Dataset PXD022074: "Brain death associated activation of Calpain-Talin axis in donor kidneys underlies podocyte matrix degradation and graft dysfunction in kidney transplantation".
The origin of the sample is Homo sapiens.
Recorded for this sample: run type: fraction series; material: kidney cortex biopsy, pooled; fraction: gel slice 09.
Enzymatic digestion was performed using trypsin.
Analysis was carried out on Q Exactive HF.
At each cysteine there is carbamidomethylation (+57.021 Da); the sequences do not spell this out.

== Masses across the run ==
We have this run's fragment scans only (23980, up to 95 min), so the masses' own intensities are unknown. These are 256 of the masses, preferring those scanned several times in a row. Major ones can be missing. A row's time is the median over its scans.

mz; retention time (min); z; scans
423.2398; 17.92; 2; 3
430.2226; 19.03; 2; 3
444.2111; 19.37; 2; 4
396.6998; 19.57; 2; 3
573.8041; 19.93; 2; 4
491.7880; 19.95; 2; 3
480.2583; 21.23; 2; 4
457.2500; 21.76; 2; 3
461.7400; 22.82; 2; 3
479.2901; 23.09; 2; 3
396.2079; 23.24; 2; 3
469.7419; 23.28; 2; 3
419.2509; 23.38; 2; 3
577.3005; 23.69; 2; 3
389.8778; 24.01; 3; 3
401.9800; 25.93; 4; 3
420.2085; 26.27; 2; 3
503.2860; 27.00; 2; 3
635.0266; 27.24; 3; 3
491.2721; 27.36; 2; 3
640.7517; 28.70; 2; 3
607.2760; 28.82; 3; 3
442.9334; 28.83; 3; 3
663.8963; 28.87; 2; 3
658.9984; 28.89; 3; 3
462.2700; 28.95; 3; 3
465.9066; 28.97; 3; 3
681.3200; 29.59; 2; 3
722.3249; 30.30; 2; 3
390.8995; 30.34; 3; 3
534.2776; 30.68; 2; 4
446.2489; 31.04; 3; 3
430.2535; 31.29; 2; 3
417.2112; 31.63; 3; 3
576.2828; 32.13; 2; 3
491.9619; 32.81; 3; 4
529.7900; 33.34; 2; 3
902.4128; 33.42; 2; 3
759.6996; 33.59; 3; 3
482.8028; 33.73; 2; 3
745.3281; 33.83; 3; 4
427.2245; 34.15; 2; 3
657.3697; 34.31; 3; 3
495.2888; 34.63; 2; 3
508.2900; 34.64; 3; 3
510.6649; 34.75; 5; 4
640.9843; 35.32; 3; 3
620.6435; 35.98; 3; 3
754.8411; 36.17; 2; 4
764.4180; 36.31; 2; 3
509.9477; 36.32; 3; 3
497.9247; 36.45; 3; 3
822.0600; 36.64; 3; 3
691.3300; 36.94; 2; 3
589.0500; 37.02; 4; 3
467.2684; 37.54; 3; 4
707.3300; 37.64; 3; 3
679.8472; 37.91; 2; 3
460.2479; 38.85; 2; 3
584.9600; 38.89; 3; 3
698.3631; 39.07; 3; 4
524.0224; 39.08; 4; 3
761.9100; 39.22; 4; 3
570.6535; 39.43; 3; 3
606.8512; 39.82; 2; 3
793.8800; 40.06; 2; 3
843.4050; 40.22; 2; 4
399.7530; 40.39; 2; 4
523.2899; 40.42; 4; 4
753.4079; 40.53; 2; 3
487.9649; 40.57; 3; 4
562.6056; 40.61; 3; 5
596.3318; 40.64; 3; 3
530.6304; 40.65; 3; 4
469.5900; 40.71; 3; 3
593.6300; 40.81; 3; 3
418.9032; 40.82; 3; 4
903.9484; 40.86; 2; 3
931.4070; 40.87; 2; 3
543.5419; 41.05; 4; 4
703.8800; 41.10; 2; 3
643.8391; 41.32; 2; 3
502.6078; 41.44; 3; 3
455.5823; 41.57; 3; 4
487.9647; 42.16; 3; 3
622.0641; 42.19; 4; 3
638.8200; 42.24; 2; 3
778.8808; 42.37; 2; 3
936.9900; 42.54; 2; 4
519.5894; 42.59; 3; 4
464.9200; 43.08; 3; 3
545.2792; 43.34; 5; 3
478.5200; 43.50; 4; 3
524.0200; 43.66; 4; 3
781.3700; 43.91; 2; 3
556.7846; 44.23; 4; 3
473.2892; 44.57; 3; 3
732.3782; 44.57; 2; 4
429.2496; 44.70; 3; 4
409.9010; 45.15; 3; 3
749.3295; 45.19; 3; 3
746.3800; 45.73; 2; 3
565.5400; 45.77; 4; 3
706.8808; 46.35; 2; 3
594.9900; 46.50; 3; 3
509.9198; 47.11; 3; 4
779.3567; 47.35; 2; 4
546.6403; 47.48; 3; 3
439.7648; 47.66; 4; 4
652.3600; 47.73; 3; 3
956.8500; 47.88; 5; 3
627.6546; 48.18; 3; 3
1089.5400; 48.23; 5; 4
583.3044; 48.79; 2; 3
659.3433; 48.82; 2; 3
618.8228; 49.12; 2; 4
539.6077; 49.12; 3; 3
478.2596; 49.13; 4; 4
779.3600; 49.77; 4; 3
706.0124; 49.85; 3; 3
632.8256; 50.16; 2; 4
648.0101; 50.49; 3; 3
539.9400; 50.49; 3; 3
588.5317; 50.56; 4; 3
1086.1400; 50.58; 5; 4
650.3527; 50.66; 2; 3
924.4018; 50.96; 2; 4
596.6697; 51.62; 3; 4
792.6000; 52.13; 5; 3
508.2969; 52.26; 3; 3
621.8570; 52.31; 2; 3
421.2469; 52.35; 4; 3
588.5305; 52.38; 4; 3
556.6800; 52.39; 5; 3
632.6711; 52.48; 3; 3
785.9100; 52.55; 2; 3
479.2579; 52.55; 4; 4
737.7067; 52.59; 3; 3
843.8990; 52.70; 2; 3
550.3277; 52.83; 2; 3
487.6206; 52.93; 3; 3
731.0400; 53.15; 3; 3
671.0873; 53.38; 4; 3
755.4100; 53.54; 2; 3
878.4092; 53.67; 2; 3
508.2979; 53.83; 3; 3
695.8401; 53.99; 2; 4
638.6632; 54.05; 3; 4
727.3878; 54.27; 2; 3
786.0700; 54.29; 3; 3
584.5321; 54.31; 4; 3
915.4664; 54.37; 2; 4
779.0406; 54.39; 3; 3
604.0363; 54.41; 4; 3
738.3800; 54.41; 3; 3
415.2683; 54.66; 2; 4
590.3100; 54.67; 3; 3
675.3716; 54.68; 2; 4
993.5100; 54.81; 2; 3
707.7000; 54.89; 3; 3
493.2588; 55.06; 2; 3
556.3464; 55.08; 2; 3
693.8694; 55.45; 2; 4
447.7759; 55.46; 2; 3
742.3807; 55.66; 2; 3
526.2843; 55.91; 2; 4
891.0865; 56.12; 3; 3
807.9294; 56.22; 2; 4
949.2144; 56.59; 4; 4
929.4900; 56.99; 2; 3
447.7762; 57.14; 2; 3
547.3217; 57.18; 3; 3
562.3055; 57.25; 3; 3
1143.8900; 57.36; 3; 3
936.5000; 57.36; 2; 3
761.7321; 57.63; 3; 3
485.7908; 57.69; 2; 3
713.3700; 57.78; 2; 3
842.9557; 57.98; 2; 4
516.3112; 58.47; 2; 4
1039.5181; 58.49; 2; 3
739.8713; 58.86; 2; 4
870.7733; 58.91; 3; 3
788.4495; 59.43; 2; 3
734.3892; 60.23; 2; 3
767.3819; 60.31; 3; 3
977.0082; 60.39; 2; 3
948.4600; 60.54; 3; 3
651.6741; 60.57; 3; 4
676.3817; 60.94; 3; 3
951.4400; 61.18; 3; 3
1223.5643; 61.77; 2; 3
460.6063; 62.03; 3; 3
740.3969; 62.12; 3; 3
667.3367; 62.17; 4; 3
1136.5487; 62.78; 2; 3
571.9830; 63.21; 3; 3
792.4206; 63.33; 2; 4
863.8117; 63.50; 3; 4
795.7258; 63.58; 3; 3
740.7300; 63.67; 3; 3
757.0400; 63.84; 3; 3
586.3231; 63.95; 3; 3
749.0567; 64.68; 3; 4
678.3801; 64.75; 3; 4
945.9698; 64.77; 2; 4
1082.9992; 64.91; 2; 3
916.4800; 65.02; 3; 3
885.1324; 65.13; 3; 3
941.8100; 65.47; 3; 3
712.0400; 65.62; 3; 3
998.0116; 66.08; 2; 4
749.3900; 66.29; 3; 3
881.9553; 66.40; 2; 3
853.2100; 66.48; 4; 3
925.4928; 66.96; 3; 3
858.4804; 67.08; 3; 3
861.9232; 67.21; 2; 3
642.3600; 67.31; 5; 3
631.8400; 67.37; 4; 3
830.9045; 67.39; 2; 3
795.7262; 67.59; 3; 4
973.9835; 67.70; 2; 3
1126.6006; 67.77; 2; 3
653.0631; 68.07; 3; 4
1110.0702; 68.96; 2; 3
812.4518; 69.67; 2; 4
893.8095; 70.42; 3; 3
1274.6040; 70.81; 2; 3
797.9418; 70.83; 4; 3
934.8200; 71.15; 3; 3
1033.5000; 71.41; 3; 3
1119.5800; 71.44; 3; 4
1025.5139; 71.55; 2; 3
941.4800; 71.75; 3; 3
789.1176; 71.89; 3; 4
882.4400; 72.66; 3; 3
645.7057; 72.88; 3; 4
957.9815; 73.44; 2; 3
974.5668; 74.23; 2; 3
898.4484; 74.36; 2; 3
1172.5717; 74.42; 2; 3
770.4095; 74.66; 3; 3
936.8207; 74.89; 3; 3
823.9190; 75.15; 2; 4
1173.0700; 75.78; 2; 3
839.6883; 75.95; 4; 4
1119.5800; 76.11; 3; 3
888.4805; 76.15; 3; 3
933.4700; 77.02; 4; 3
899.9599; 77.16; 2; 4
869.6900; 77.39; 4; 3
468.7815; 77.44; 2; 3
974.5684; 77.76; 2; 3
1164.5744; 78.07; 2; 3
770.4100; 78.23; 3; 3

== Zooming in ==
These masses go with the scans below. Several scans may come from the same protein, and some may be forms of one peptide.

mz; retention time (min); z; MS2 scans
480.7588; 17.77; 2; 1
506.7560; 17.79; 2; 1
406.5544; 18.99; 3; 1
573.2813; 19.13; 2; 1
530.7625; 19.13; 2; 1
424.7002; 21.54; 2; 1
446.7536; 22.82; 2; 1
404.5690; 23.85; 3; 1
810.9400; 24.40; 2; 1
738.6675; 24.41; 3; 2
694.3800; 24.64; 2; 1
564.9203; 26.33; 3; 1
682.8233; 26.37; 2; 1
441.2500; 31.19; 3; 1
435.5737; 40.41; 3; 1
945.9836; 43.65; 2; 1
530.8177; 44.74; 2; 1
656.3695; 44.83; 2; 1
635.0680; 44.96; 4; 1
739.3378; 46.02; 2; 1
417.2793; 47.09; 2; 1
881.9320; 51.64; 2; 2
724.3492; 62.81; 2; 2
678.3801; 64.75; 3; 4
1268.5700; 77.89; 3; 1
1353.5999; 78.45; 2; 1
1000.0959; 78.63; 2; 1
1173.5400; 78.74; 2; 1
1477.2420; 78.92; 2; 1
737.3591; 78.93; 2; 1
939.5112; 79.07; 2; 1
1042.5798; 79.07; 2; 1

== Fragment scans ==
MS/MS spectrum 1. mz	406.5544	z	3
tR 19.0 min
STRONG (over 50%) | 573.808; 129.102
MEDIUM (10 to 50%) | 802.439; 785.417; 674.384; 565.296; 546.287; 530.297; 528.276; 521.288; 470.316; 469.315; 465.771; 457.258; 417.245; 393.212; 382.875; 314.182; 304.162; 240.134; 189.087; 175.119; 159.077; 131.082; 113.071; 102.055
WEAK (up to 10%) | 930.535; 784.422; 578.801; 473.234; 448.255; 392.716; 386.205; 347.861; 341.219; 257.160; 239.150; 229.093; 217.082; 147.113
Candidate sequences:
1. ASEKQKEIER	very high, 99%
From: DCC-interacting protein 13-alpha (APPL1, Q9UKG1)
Assignments: 175.119 y1, 304.162 y2, 417.245 y3, 546.287 y4, 674.384 y5, 802.439 y6, 930.535 y7, 465.771 y7++, 530.297 y8++, 573.808 y9++, 382.875 y9+++, 159.077 b2, 528.276 y4-H2O, 785.417 y6-NH3, 392.716 y6-H2O++, 393.212 y6-NH3++, 457.258 y7-NH3++, 521.288 y8-H2O++, 565.296 y9-NH3++, 131.082 a2, 189.087 internal SE-CO, 217.082 internal SE, 257.160 internal KQ, 386.205 internal EKQ, 473.234 internal SEKQ, 102.055 immonium E

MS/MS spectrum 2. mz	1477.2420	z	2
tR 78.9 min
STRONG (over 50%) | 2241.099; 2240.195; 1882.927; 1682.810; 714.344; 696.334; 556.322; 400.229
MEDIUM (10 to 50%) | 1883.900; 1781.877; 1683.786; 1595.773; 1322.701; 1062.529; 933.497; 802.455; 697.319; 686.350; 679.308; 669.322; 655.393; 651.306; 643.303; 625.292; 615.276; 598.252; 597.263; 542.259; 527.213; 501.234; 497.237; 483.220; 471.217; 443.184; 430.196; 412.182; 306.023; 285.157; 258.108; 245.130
Candidate sequences:
1. ATAGEANVPFITVSGSEFLEMFVGVGPAR	very high, 99%
From: Mitochondrial inner membrane m-AAA protease component AFG3L2 (AFG3L2, Q9Y4W6)
Assignments: 400.229 y4, 556.322 y6, 655.393 y7, 802.455 y8, 933.497 y9, 1062.529 y10, 1322.701 y12, 1595.773 y15, 1682.810 y16, 1781.877 y17, 1882.927 y18, 430.196 b5, 501.234 b6, 615.276 b7, 714.344 b8, 412.182 b5-H2O, 483.220 b6-H2O, 597.263 b7-H2O, 598.252 b7-NH3, 696.334 b8-H2O, 697.319 b8-NH3, 686.350 a8, 245.130 internal PF, 258.108 internal AGE, 285.157 internal ANV

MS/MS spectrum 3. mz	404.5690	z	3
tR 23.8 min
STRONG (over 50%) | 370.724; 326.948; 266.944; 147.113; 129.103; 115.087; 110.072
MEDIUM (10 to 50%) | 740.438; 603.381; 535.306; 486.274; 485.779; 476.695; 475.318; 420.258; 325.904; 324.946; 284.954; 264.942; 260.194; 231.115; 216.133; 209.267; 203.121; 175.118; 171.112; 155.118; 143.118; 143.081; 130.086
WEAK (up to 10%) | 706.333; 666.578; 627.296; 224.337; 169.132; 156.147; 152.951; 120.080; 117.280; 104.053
Candidate sequences:
1. AAVMVHQLSKK	very high, 99%
From: Catenin beta-1 (CTNNB1, P35222)
Assignments: 147.113 y1, 475.318 y4, 603.381 y5, 740.438 y6, 370.724 y6++, 420.258 y7++, 485.779 y8++, 535.306 y9++, 143.081 b2, 129.103 y1-H2O, 130.086 y1-NH3, 115.087 a2, 143.118 internal AV-CO, 171.112 internal AV, 203.121 internal VM-CO, 216.133 internal SK, 231.115 internal VM, 104.053 immonium M, 110.072 immonium H

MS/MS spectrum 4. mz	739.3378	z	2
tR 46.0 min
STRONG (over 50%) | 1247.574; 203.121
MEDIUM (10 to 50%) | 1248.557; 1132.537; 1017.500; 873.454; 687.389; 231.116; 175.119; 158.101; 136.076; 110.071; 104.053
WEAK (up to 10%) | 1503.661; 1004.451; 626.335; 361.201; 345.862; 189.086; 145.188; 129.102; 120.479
Candidate sequences:
1. MVDDGSGEVQVWR	very high, 99%
From: Villin-1 (VIL1, P09327)
Assignments: 175.119 y1, 361.201 y2, 687.389 y5, 873.454 y7, 1017.500 y9, 1132.537 y10, 1247.574 y11, 231.116 b2, 203.121 a2, 104.053 immonium M

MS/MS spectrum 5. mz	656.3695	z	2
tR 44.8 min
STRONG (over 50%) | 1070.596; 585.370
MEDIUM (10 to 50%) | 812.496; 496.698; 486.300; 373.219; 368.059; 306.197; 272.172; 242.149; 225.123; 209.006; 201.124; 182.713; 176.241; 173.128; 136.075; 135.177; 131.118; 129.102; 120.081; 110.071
Candidate sequences:
1. LQEENLVITPR	very high, 99%
From: Villin-1 (VIL1, P09327)
Assignments: 272.172 y2, 373.219 y3, 486.300 y4, 585.370 y5, 812.496 y7, 1070.596 y9, 242.149 b2, 225.123 b2-NH3

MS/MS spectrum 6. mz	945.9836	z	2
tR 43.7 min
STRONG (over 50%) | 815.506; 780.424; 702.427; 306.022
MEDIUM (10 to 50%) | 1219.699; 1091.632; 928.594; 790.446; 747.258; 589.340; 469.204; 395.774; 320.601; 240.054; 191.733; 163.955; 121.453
Candidate sequences:
1. SEDPDQQYLILNTARK	high, 90%
From: Vacuolar protein sorting-associated protein 35 (VPS35, Q96QK1)
Assignments: 589.340 y5, 702.427 y6, 815.506 y7, 928.594 y8, 1219.699 y10, 780.424 y13++, 469.204 internal PDQQ

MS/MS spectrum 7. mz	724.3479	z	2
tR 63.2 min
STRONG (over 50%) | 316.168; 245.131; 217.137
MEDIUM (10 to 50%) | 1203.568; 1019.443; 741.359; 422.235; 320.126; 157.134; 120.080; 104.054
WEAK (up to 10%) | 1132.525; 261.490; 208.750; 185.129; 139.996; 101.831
Candidate sequences:
1. MLAIYDGFDGFAK	high, 90%
From: ATP-dependent 6-phosphofructokinase, platelet type (PFKP, Q01813)
Assignments: 422.235 y4, 741.359 y7, 1019.443 y9, 1132.525 y10, 1203.568 y11, 245.131 b2, 316.168 b3, 217.137 a2, 157.134 internal LA-CO, 185.129 internal LA, 320.126 internal DGF, 104.054 immonium M, 120.080 immonium F

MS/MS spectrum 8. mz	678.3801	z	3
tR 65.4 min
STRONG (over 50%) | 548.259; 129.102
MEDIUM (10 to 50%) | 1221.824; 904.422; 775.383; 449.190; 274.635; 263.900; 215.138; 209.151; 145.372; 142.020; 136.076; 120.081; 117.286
Candidate sequences:
1. YKQIVLTGILEQVVNCR	high, 90%
From: Vacuolar protein sorting-associated protein 35 (VPS35, Q96QK1)
Assignments: 449.190 y3, 548.259 y4, 274.635 y4++, 775.383 y6, 904.422 y7, 215.138 internal LT, 136.076 immonium Y

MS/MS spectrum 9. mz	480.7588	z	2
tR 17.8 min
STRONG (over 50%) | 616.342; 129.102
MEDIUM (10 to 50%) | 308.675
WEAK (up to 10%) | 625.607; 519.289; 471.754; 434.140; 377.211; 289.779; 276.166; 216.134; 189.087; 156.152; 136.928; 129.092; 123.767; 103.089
Candidate sequences:
1. ESKPAATTR	very high, 99%
From: Mitochondrial inner membrane m-AAA protease component AFG3L2 (AFG3L2, Q9Y4W6)
Assignments: 276.166 y2, 377.211 y3, 519.289 y5, 616.342 y6, 308.675 y6++, 189.087 a2, 471.754 precursor-H2O++, 216.134 internal SK

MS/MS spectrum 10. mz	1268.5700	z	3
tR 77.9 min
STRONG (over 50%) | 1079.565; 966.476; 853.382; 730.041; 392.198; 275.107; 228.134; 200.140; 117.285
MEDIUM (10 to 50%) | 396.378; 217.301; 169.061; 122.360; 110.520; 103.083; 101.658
Candidate sequences:
1. NILPDEGEPTDEETTGDISDSM(ox)DFVLLNFAEMNK as its M+1 isotope	low, 55%
2. another sequence or form	low, 45%
From: Vacuolar protein sorting-associated protein 35 (VPS35, Q96QK1), if the peptide is right
Assignments: 392.198 y3, 853.382 y7, 966.476 y8, 1079.565 y9, 228.134 b2, 200.140 a2

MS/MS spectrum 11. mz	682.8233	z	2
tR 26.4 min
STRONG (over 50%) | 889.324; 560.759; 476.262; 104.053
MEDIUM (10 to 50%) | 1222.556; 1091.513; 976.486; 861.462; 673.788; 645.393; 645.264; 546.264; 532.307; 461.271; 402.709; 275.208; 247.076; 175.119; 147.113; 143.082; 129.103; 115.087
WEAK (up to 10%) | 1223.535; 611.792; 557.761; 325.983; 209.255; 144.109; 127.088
Candidate sequences: unknown

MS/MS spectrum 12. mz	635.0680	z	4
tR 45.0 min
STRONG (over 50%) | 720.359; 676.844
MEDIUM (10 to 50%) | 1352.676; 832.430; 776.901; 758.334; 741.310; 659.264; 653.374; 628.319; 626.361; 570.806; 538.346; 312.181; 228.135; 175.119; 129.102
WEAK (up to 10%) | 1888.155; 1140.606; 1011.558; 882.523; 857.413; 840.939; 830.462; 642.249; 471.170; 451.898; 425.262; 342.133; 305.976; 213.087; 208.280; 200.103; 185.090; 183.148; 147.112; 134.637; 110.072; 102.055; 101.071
Candidate sequences:
1. AQSNEEVVQLSPDEETKDLIHR	very high, 99%
From: 2-5A-dependent ribonuclease (RNASEL, Q05823)
Assignments: 175.119 y1, 312.181 y2, 425.262 y3, 538.346 y4, 653.374 y5, 882.523 y7, 1011.558 y8, 1140.606 y9, 570.806 y9++, 628.319 y10++, 1352.676 y11, 676.844 y11++, 720.359 y12++, 776.901 y13++, 840.939 y14++, 200.103 b2, 659.264 b6, 758.334 b7, 857.413 b8, 832.430 y14-NH3++, 741.310 b7-NH3, 213.087 internal PD, 228.135 internal VQ, 342.133 internal PDE, 471.170 internal PDEE, 101.071 immonium Q, 102.055 immonium E, 110.072 immonium H

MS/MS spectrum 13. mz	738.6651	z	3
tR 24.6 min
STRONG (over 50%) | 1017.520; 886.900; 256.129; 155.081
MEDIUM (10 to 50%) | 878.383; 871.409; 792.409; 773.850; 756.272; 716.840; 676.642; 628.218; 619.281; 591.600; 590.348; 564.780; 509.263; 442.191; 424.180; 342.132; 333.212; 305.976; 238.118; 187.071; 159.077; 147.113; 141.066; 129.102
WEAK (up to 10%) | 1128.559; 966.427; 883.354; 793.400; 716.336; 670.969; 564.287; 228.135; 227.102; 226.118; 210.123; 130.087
Candidate sequences:
1. ADPGTPEN(deam)GNDQPQSDKESVK	high, 85%
2. another sequence or form	very low, 15%
From: Endomucin (EMCN, Q9ULC0)
Assignments: 147.113 y1, 333.212 y3, 590.348 y5, 792.409 y7, 1017.520 y9, 509.263 y9++, 716.336 y13++, 773.850 y14++, 886.900 y16++, 676.642 y19+++, 187.071 b2, 442.191 b5, 129.102 y1-H2O, 130.087 y1-NH3, 1128.559 y10-NH3, 564.287 y10-H2O++, 564.780 y10-NH3++, 878.383 y16-NH3++, 424.180 b5-H2O, 159.077 a2, 256.129 a3, 155.081 internal PG, 226.118 internal QP, 227.102 internal PE, 628.218 internal PEN(deam)GND, 716.840 y13++ isotope

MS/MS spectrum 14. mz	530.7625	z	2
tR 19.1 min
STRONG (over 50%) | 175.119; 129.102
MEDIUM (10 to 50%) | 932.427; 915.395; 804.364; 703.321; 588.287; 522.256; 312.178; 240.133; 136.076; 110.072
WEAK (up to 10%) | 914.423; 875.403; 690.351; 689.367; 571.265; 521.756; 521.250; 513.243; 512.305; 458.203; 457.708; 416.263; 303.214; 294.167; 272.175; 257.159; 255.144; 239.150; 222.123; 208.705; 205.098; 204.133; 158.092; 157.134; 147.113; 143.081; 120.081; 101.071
Candidate sequences:
1. KQTDFEHR	very high, 99%
From: ATP-dependent 6-phosphofructokinase, platelet type (PFKP, Q01813)
Assignments: 175.119 y1, 312.178 y2, 588.287 y4, 703.321 y5, 804.364 y6, 932.427 y7, 257.159 b2, 158.092 y1-NH3, 294.167 y2-H2O, 571.265 y4-NH3, 914.423 y7-H2O, 915.395 y7-NH3, 457.708 y7-H2O++, 458.203 y7-NH3++, 239.150 b2-H2O, 240.133 b2-NH3, 521.756 precursor-H2O++, 522.256 precursor-NH3++, 101.071 immonium Q, 110.072 immonium H, 120.081 immonium F

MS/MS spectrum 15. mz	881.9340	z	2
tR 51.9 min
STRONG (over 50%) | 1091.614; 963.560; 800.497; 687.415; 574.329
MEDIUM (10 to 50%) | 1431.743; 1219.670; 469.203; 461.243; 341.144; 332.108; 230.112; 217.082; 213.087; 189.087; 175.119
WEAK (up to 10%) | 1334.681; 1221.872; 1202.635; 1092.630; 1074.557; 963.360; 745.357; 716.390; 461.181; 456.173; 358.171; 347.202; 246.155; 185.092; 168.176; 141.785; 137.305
Against scan 6, this peptide measures about 128.10 Da lighter. Shifted by that mass: that scan's y5 to 461.243 (y4 here), y6 to 574.329 (y5 here), y7 to 687.415 (y6 here), y8 to 800.497 (y7 here), y10 to 1091.614 (y9 here).
Candidate sequences:
1. SEDPDQQYLILNTAR	very high, 99%
From: Vacuolar protein sorting-associated protein 35 (VPS35, Q96QK1)
Assignments: 175.119 y1, 246.155 y2, 347.202 y3, 461.243 y4, 574.329 y5, 687.415 y6, 800.497 y7, 963.560 y8, 1091.614 y9, 1219.670 y10, 1334.681 y11, 1431.743 y12, 716.390 y12++, 217.082 b2, 332.108 b3, 963.360 b8, 1202.635 y10-NH3, 189.087 a2, 185.092 internal DP-CO, 213.087 internal DP, 341.144 internal PDQ, 456.173 internal DPDQ, 469.203 internal PDQQ

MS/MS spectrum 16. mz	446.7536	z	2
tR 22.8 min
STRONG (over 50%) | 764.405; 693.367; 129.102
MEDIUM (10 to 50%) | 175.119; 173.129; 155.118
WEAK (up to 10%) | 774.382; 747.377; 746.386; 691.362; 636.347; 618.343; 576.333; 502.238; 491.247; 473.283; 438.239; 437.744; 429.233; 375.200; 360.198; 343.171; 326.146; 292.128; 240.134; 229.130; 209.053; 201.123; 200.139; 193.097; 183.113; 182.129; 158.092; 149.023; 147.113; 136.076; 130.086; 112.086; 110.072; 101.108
Candidate sequences:
1. KAGYLNAR	very high, 99%
From: DCC-interacting protein 13-alpha (APPL1, Q9UKG1)
Assignments: 175.119 y1, 360.198 y3, 473.283 y4, 636.347 y5, 693.367 y6, 764.405 y7, 200.139 b2, 158.092 y1-NH3, 229.130 y2-NH3, 343.171 y3-NH3, 747.377 y7-NH3, 182.129 b2-H2O, 183.113 b2-NH3, 240.134 b3-NH3, 101.108 a1, 437.744 precursor-H2O++, 438.239 precursor-NH3++, 292.128 internal AGY, 112.086 immonium R-NH3, 136.076 immonium Y

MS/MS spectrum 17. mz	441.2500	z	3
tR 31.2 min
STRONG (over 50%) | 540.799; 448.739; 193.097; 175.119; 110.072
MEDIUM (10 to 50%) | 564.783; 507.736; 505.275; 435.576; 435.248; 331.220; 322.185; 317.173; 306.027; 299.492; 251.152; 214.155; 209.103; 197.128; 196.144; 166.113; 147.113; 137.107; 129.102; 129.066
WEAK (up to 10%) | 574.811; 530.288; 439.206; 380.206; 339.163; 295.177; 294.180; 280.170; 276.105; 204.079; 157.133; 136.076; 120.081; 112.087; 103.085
Candidate sequences:
1. QIALHAELDRR	very high, 99%
From: DCC-interacting protein 13-alpha (APPL1, Q9UKG1)
Assignments: 175.119 y1, 331.220 y2, 166.113 y2++, 280.170 y4++, 380.206 y6++, 448.739 y7++, 505.275 y8++, 540.799 y9++, 295.177 b3-H2O, 214.155 a2, 435.248 precursor-H2O+++, 435.576 precursor-NH3+++, 209.103 internal HA, 251.152 internal LH, 322.185 internal ALH, 110.072 immonium H, 112.087 immonium R-NH3

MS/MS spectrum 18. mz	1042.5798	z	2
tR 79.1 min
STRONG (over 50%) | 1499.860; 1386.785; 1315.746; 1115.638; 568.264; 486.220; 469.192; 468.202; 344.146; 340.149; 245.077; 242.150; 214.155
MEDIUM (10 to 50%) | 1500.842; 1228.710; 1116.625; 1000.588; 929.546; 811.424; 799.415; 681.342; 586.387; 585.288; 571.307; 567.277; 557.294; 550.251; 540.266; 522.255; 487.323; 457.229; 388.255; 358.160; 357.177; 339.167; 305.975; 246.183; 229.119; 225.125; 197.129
Candidate sequences:
1. QLDEVLASIDALTEVVAAVK	very high, 99%
From: 2-Hydroxyacid oxidase 2 (HAO2, Q9NYQ3)
Assignments: 246.183 y2, 388.255 y4, 487.323 y5, 586.387 y6, 1115.638 y11, 1228.710 y12, 1315.746 y13, 1386.785 y14, 1499.860 y15, 242.150 b2, 357.177 b3, 486.220 b4, 585.288 b5, 225.125 b2-NH3, 339.167 b3-H2O, 340.149 b3-NH3, 469.192 b4-NH3, 567.277 b5-H2O, 568.264 b5-NH3, 681.342 b6-NH3, 214.155 a2, 557.294 a5, 229.119 internal LD, 245.077 internal DE, 344.146 internal DEV, 358.160 internal LDE, 457.229 internal LDEV

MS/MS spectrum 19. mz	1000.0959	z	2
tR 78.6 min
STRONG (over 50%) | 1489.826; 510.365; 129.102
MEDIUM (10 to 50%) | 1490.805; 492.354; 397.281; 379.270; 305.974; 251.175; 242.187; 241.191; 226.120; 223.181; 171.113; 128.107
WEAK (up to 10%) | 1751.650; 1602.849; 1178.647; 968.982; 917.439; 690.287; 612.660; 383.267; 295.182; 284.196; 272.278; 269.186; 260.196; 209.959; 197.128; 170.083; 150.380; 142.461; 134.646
Candidate sequences:
1. (ac)-LLKIPVDTYNNILTVLK	very low, 35%
2. another sequence or form	moderate, 65%
From: Vacuolar protein sorting-associated protein 35 (VPS35, Q96QK1), if the peptide is right
Assignments: 260.196 y2, 1489.826 y13, 269.186 b2, 397.281 b3, 510.365 b4, 129.102 y1-H2O, 242.187 y2-H2O, 251.175 b2-H2O, 379.270 b3-H2O, 492.354 b4-H2O, 128.107 a1, 241.191 a2, 197.128 internal PV

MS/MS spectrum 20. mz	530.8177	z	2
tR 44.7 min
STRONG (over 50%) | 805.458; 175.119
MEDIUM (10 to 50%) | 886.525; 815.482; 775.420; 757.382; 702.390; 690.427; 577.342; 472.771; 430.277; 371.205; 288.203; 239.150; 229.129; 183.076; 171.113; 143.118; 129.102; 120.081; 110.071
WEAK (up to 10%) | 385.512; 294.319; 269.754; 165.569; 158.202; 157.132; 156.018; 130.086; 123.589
Candidate sequences:
1. VRDLFALAR	very high, 99%
From: Mitochondrial inner membrane m-AAA protease component AFG3L2 (AFG3L2, Q9Y4W6)
Assignments: 175.119 y1, 430.277 y4, 577.342 y5, 690.427 y6, 805.458 y7, 371.205 b3, 702.390 b6, 815.482 b7, 886.525 b8, 229.129 y2-NH3, 472.771 y8-NH3++, 239.150 b2-NH3, 120.081 immonium F

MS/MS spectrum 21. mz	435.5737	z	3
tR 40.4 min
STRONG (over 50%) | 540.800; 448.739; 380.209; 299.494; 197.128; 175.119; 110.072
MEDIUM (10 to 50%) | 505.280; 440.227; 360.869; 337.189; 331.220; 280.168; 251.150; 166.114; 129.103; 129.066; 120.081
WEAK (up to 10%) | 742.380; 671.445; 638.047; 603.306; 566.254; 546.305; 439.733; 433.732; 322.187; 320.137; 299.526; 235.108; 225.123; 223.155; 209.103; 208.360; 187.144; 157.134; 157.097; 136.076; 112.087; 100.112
Relative to scan 17, this peptide measures about 17.03 Da lighter. Shared peaks include scan 17's y1, y2, y2++, y4++, y6++, y7++, y8++ and y9++.
Candidate sequences:
1. (pyro)-QIALHAELDRR	very high, 99%
From: DCC-interacting protein 13-alpha (APPL1, Q9UKG1)
Assignments: 175.119 y1, 331.220 y2, 166.114 y2++, 280.168 y4++, 380.209 y6++, 448.739 y7++, 505.280 y8++, 337.189 y8+++, 540.800 y9++, 360.869 y9+++, 225.123 b2, 546.305 b5, 742.380 y6-NH3, 439.733 y7-H2O++, 440.227 y7-NH3++, 197.128 a2, 209.103 internal HA, 223.155 internal LH-CO, 251.150 internal LH, 322.187 internal ALH, 110.072 immonium H, 112.087 immonium R-NH3

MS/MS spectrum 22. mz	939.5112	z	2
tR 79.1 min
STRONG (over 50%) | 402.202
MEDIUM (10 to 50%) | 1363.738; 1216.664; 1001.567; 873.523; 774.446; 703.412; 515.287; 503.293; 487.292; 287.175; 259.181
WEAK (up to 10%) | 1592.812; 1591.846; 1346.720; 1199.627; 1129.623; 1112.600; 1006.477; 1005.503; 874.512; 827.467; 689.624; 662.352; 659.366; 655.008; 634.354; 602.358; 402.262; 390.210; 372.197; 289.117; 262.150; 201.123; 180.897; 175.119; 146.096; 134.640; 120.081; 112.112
Candidate sequences:
1. (+26)-LFDIFSQQVATVIQSR	high, 85%
2. another sequence or form	very low, 15%
From: Vacuolar protein sorting-associated protein 35 (VPS35, Q96QK1)
Assignments: 175.119 y1, 262.150 y2, 390.210 y3, 503.293 y4, 602.358 y5, 703.412 y6, 774.446 y7, 873.523 y8, 1001.567 y9, 1129.623 y10, 1216.664 y11, 1363.738 y12, 1591.846 y14, 287.175 b2, 402.202 b3, 515.287 b4, 662.352 b5, 1005.503 b8, 372.197 y3-H2O, 1112.600 y10-NH3, 1199.627 y11-NH3, 1346.720 y12-NH3, 112.112 a1, 259.181 a2, 487.292 a4, 201.123 internal TV, 120.081 immonium F

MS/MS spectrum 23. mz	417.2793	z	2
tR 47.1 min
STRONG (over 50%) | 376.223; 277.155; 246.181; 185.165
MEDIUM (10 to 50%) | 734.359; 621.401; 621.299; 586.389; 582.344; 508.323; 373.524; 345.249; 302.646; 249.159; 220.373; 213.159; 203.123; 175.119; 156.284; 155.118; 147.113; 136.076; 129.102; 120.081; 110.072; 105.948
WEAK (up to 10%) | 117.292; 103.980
Candidate sequences:
1. LVLYVVK	very high, 99%
From: 2-5A-dependent ribonuclease (RNASEL, Q05823)
Assignments: 147.113 y1, 246.181 y2, 345.249 y3, 508.323 y4, 621.401 y5, 213.159 b2, 129.102 y1-H2O, 185.165 a2, 249.159 internal LY-CO, 277.155 internal LY, 376.223 internal VLY, 136.076 immonium Y

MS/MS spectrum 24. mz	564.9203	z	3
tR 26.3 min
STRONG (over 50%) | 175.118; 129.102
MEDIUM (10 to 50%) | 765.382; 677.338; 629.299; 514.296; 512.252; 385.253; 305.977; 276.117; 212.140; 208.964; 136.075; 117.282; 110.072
Candidate sequences:
1. M(ox)KCFSEENHEPLR	high, 90%
From: Vacuolar protein sorting-associated protein 35 (VPS35, Q96QK1)
Assignments: 175.118 y1, 385.253 y3, 514.296 y4, 512.252 y8++, 629.299 y10++, 212.140 b2-CH4SO, 110.072 immonium H

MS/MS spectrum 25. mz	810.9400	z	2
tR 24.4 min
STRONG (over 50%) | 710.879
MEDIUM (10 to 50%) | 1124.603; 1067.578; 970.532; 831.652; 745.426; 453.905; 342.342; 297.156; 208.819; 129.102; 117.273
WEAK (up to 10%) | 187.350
Candidate sequences:
1. LSPAQGPPQPQSSAKK	high, 90%
From: WD repeat-containing protein 91 (WDR91, A4D1P6)
Assignments: 745.426 y7, 970.532 y9, 1067.578 y10, 1124.603 y11, 710.879 y14++, 129.102 y1-H2O, 297.156 internal PAQ

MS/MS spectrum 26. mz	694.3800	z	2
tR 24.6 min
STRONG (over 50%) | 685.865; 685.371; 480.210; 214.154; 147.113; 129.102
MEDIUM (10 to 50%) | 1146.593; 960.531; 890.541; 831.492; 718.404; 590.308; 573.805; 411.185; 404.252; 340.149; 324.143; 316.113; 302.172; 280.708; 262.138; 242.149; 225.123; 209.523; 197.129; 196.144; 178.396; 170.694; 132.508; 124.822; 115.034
Candidate sequences:
1. QLDAEIKADKEK	high, 90%
From: WD repeat-containing protein 91 (WDR91, A4D1P6)
Assignments: 147.113 y1, 404.252 y3, 590.308 y5, 718.404 y6, 831.492 y7, 960.531 y8, 1146.593 y10, 573.805 y10++, 242.149 b2, 129.102 y1-H2O, 225.123 b2-NH3, 340.149 b3-NH3, 411.185 b4-NH3, 214.154 a2, 685.371 precursor-H2O++, 685.865 precursor-NH3++, 316.113 internal DAE

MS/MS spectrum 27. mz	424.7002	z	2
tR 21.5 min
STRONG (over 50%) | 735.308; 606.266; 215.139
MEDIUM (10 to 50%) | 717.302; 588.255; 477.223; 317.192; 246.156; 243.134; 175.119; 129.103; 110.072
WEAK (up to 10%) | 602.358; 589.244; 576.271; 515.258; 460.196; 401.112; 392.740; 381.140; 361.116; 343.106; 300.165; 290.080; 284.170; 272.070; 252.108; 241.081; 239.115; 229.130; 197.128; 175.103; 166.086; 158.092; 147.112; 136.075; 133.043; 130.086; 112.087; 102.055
Candidate sequences:
1. IEECAAR	very high, 99%
From: Methylmalonyl-CoA mutase, mitochondrial (MMUT, P22033)
Assignments: 175.119 y1, 246.156 y2, 317.192 y3, 477.223 y4, 239.115 y4++, 606.266 y5, 735.308 y6, 243.134 b2, 158.092 y1-NH3, 229.130 y2-NH3, 300.165 y3-NH3, 460.196 y4-NH3, 588.255 y5-H2O, 589.244 y5-NH3, 717.302 y6-H2O, 215.139 a2, 272.070 internal EC-H2O, 290.080 internal EC, 343.106 internal ECA-H2O, 361.116 internal ECA, 102.055 immonium E, 112.087 immonium R-NH3, 133.043 immonium C(cam)

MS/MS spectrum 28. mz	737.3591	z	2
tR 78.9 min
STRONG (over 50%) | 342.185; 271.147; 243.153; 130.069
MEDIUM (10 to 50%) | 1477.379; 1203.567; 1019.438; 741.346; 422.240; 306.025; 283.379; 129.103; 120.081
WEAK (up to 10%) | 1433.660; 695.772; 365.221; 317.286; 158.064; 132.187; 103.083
Compared with scan 7, the neutral mass is about 26.02 Da heavier. The peaks in common include scan 7's y4, y9 and y11. Moved by the same mass: scan 7's b2 to 271.147, b3 to 342.185.
Candidate sequences:
1. (+26)-MLAIYDGFDGFAK	high, 85%
2. another sequence or form	very low, 15%
From: ATP-dependent 6-phosphofructokinase, platelet type (PFKP, Q01813)
Assignments: 365.221 y3, 422.240 y4, 1019.438 y9, 1203.567 y11, 158.064 b1, 271.147 b2, 342.185 b3, 129.103 y1-H2O, 130.069 a1, 243.153 a2, 120.081 immonium F

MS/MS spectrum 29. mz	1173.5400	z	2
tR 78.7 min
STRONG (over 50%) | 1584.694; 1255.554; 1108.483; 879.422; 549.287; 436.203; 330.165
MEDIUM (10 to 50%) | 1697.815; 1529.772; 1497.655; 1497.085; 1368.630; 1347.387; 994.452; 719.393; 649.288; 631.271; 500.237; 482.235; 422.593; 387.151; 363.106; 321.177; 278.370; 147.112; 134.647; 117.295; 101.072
Candidate sequences:
1. MSTSELISELFNDCGLLDSSK	high, 90%
From: H(+)/Cl(-) exchange transporter 5 (CLCN5, P51795)
Assignments: 147.112 y1, 321.177 y3, 436.203 y4, 549.287 y5, 719.393 y7, 879.422 y8, 994.452 y9, 1108.483 y10, 1255.554 y11, 1368.630 y12, 1584.694 y14, 1697.815 y15, 649.288 b6, 631.271 b6-H2O, 330.165 internal SEL

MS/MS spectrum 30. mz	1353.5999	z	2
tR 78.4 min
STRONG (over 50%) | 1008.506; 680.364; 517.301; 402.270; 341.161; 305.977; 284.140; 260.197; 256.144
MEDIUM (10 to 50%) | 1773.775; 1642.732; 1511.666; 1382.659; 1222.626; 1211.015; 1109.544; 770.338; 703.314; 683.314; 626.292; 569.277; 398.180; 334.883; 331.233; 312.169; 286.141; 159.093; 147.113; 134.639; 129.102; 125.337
Candidate sequences:
1. VADPWGGSYMMECLTNDVYDAALK	very high, 99%
From: Methylmalonyl-CoA mutase, mitochondrial (MMUT, P22033)
Assignments: 147.113 y1, 260.197 y2, 331.233 y3, 402.270 y4, 517.301 y5, 680.364 y6, 1008.506 y9, 1109.544 y10, 1222.626 y11, 1382.659 y12, 1642.732 y14, 1773.775 y15, 1211.015 y21++, 286.141 b3, 569.277 b5, 626.292 b6, 683.314 b7, 770.338 b8, 129.102 y1-H2O, 256.144 internal PW-CO, 284.140 internal PW, 341.161 internal PWG, 398.180 internal PWGG, 159.093 immonium W

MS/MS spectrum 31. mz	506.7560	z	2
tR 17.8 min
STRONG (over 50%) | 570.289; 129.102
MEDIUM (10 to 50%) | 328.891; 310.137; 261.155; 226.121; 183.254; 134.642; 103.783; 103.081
Candidate sequences:
1. KNEAPPDNK	high, 90%
From: Choline transporter-like protein 4 (SLC44A4, Q53GD3)
Assignments: 261.155 y2, 570.289 y5, 129.102 y1-H2O, 226.121 b2-NH3, 310.137 internal PPD

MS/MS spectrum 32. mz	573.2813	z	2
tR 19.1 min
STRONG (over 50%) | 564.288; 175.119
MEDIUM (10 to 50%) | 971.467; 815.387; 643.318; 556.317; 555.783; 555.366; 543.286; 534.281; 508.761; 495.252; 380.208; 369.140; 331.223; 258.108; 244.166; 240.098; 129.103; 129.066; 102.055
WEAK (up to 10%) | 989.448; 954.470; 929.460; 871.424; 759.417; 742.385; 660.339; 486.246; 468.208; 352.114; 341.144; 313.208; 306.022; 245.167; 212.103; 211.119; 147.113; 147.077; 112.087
Candidate sequences:
1. EQEVAEERR	very high, 99%
From: Mitotic interactor and substrate of PLK1 (MISP, Q8IVT2)
Assignments: 175.119 y1, 331.223 y2, 660.339 y5, 759.417 y6, 380.208 y6++, 508.761 y8++, 258.108 b2, 313.208 y2-H2O, 643.318 y5-NH3, 742.385 y6-NH3, 871.424 y7-NH3, 240.098 b2-H2O, 369.140 b3-H2O, 468.208 b4-H2O, 102.055 a1, 112.087 immonium R-NH3

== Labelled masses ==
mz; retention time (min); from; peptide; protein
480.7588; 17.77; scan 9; ESKPAATTR; AFG3L2
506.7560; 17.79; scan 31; KNEAPPDNK; SLC44A4
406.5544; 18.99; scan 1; ASEKQKEIER; APPL1
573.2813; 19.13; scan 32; EQEVAEERR; MISP
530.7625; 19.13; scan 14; KQTDFEHR; PFKP
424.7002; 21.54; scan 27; IEECAAR; MMUT
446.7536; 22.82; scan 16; KAGYLNAR; APPL1
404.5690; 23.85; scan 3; AAVMVHQLSKK; CTNNB1
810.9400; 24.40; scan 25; LSPAQGPPQPQSSAKK; WDR91
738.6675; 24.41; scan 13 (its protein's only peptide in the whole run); ADPGTPEN(deam)GNDQPQSDKESVK; EMCN (rests on one peptide)
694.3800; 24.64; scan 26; QLDAEIKADKEK; WDR91
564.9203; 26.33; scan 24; M(ox)KCFSEENHEPLR; VPS35
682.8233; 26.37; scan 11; no label; -
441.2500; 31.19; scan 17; QIALHAELDRR; APPL1
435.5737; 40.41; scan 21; (pyro)-QIALHAELDRR; APPL1
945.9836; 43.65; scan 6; SEDPDQQYLILNTARK; VPS35
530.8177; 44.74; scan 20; VRDLFALAR; AFG3L2
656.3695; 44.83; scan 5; LQEENLVITPR; VIL1
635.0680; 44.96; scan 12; AQSNEEVVQLSPDEETKDLIHR; RNASEL
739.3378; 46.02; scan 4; MVDDGSGEVQVWR; VIL1
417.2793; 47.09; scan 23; LVLYVVK; RNASEL
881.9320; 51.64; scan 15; SEDPDQQYLILNTAR; VPS35
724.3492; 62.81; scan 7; MLAIYDGFDGFAK; PFKP
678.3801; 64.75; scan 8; YKQIVLTGILEQVVNCR; VPS35
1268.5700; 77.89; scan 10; NILPDEGEPTDEETTGDISDSM(ox)DFVLLNFAEMNK as its M+1 isotope (uncertain); VPS35, if the peptide is right
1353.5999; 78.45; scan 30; VADPWGGSYMMECLTNDVYDAALK; MMUT
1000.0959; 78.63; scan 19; (ac)-LLKIPVDTYNNILTVLK (only a guess); VPS35, if the peptide is right
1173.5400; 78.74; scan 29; MSTSELISELFNDCGLLDSSK; CLCN5
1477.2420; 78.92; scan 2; ATAGEANVPFITVSGSEFLEMFVGVGPAR; AFG3L2
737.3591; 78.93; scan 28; (+26)-MLAIYDGFDGFAK; PFKP
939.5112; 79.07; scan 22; (+26)-LFDIFSQQVATVIQSR; VPS35
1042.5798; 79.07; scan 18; QLDEVLASIDALTEVVAAVK; HAO2

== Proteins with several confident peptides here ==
- Scans 1, 16, 17 and 21: 3 peptides of DCC-interacting protein 13-alpha (APPL1, Q9UKG1). These scans cover residues 280-287 and 624-644 of its 709 residues.
- Scans 2, 9 and 20: 3 peptides of Mitochondrial inner membrane m-AAA protease component AFG3L2 (AFG3L2, Q9Y4W6). These scans cover residues 98-106 and 360-397 of its 797 residues.
- Scans 4 and 5: 2 peptides of Villin-1 (VIL1, P09327). These scans cover residues 392-404 and 610-620 of its 827 residues.
- Scans 6, 8, 15, 22 and 24: 5 peptides of Vacuolar protein sorting-associated protein 35 (VPS35, Q96QK1). These scans cover residues 238-254, 324-339, 500-515 and 638-650 of its 796 residues. Scans 10 and 19 may belong here too.
- Scans 7, 14 and 28: 2 peptides of ATP-dependent 6-phosphofructokinase, platelet type (PFKP, Q01813). These scans cover residues 443-455 and 737-744 of its 784 residues.
- Scans 12 and 23: 2 peptides of 2-5A-dependent ribonuclease (RNASEL, Q05823). These scans cover residues 527-533 and 544-565 of its 741 residues.
- Scans 25 and 26: 2 peptides of WD repeat-containing protein 91 (WDR91, A4D1P6). These scans cover residues 27-38 and 276-291 of its 747 residues.
- Scans 27 and 30: 2 peptides of Methylmalonyl-CoA mutase, mitochondrial (MMUT, P22033). These scans cover residues 421-444 and 468-474 of its 750 residues.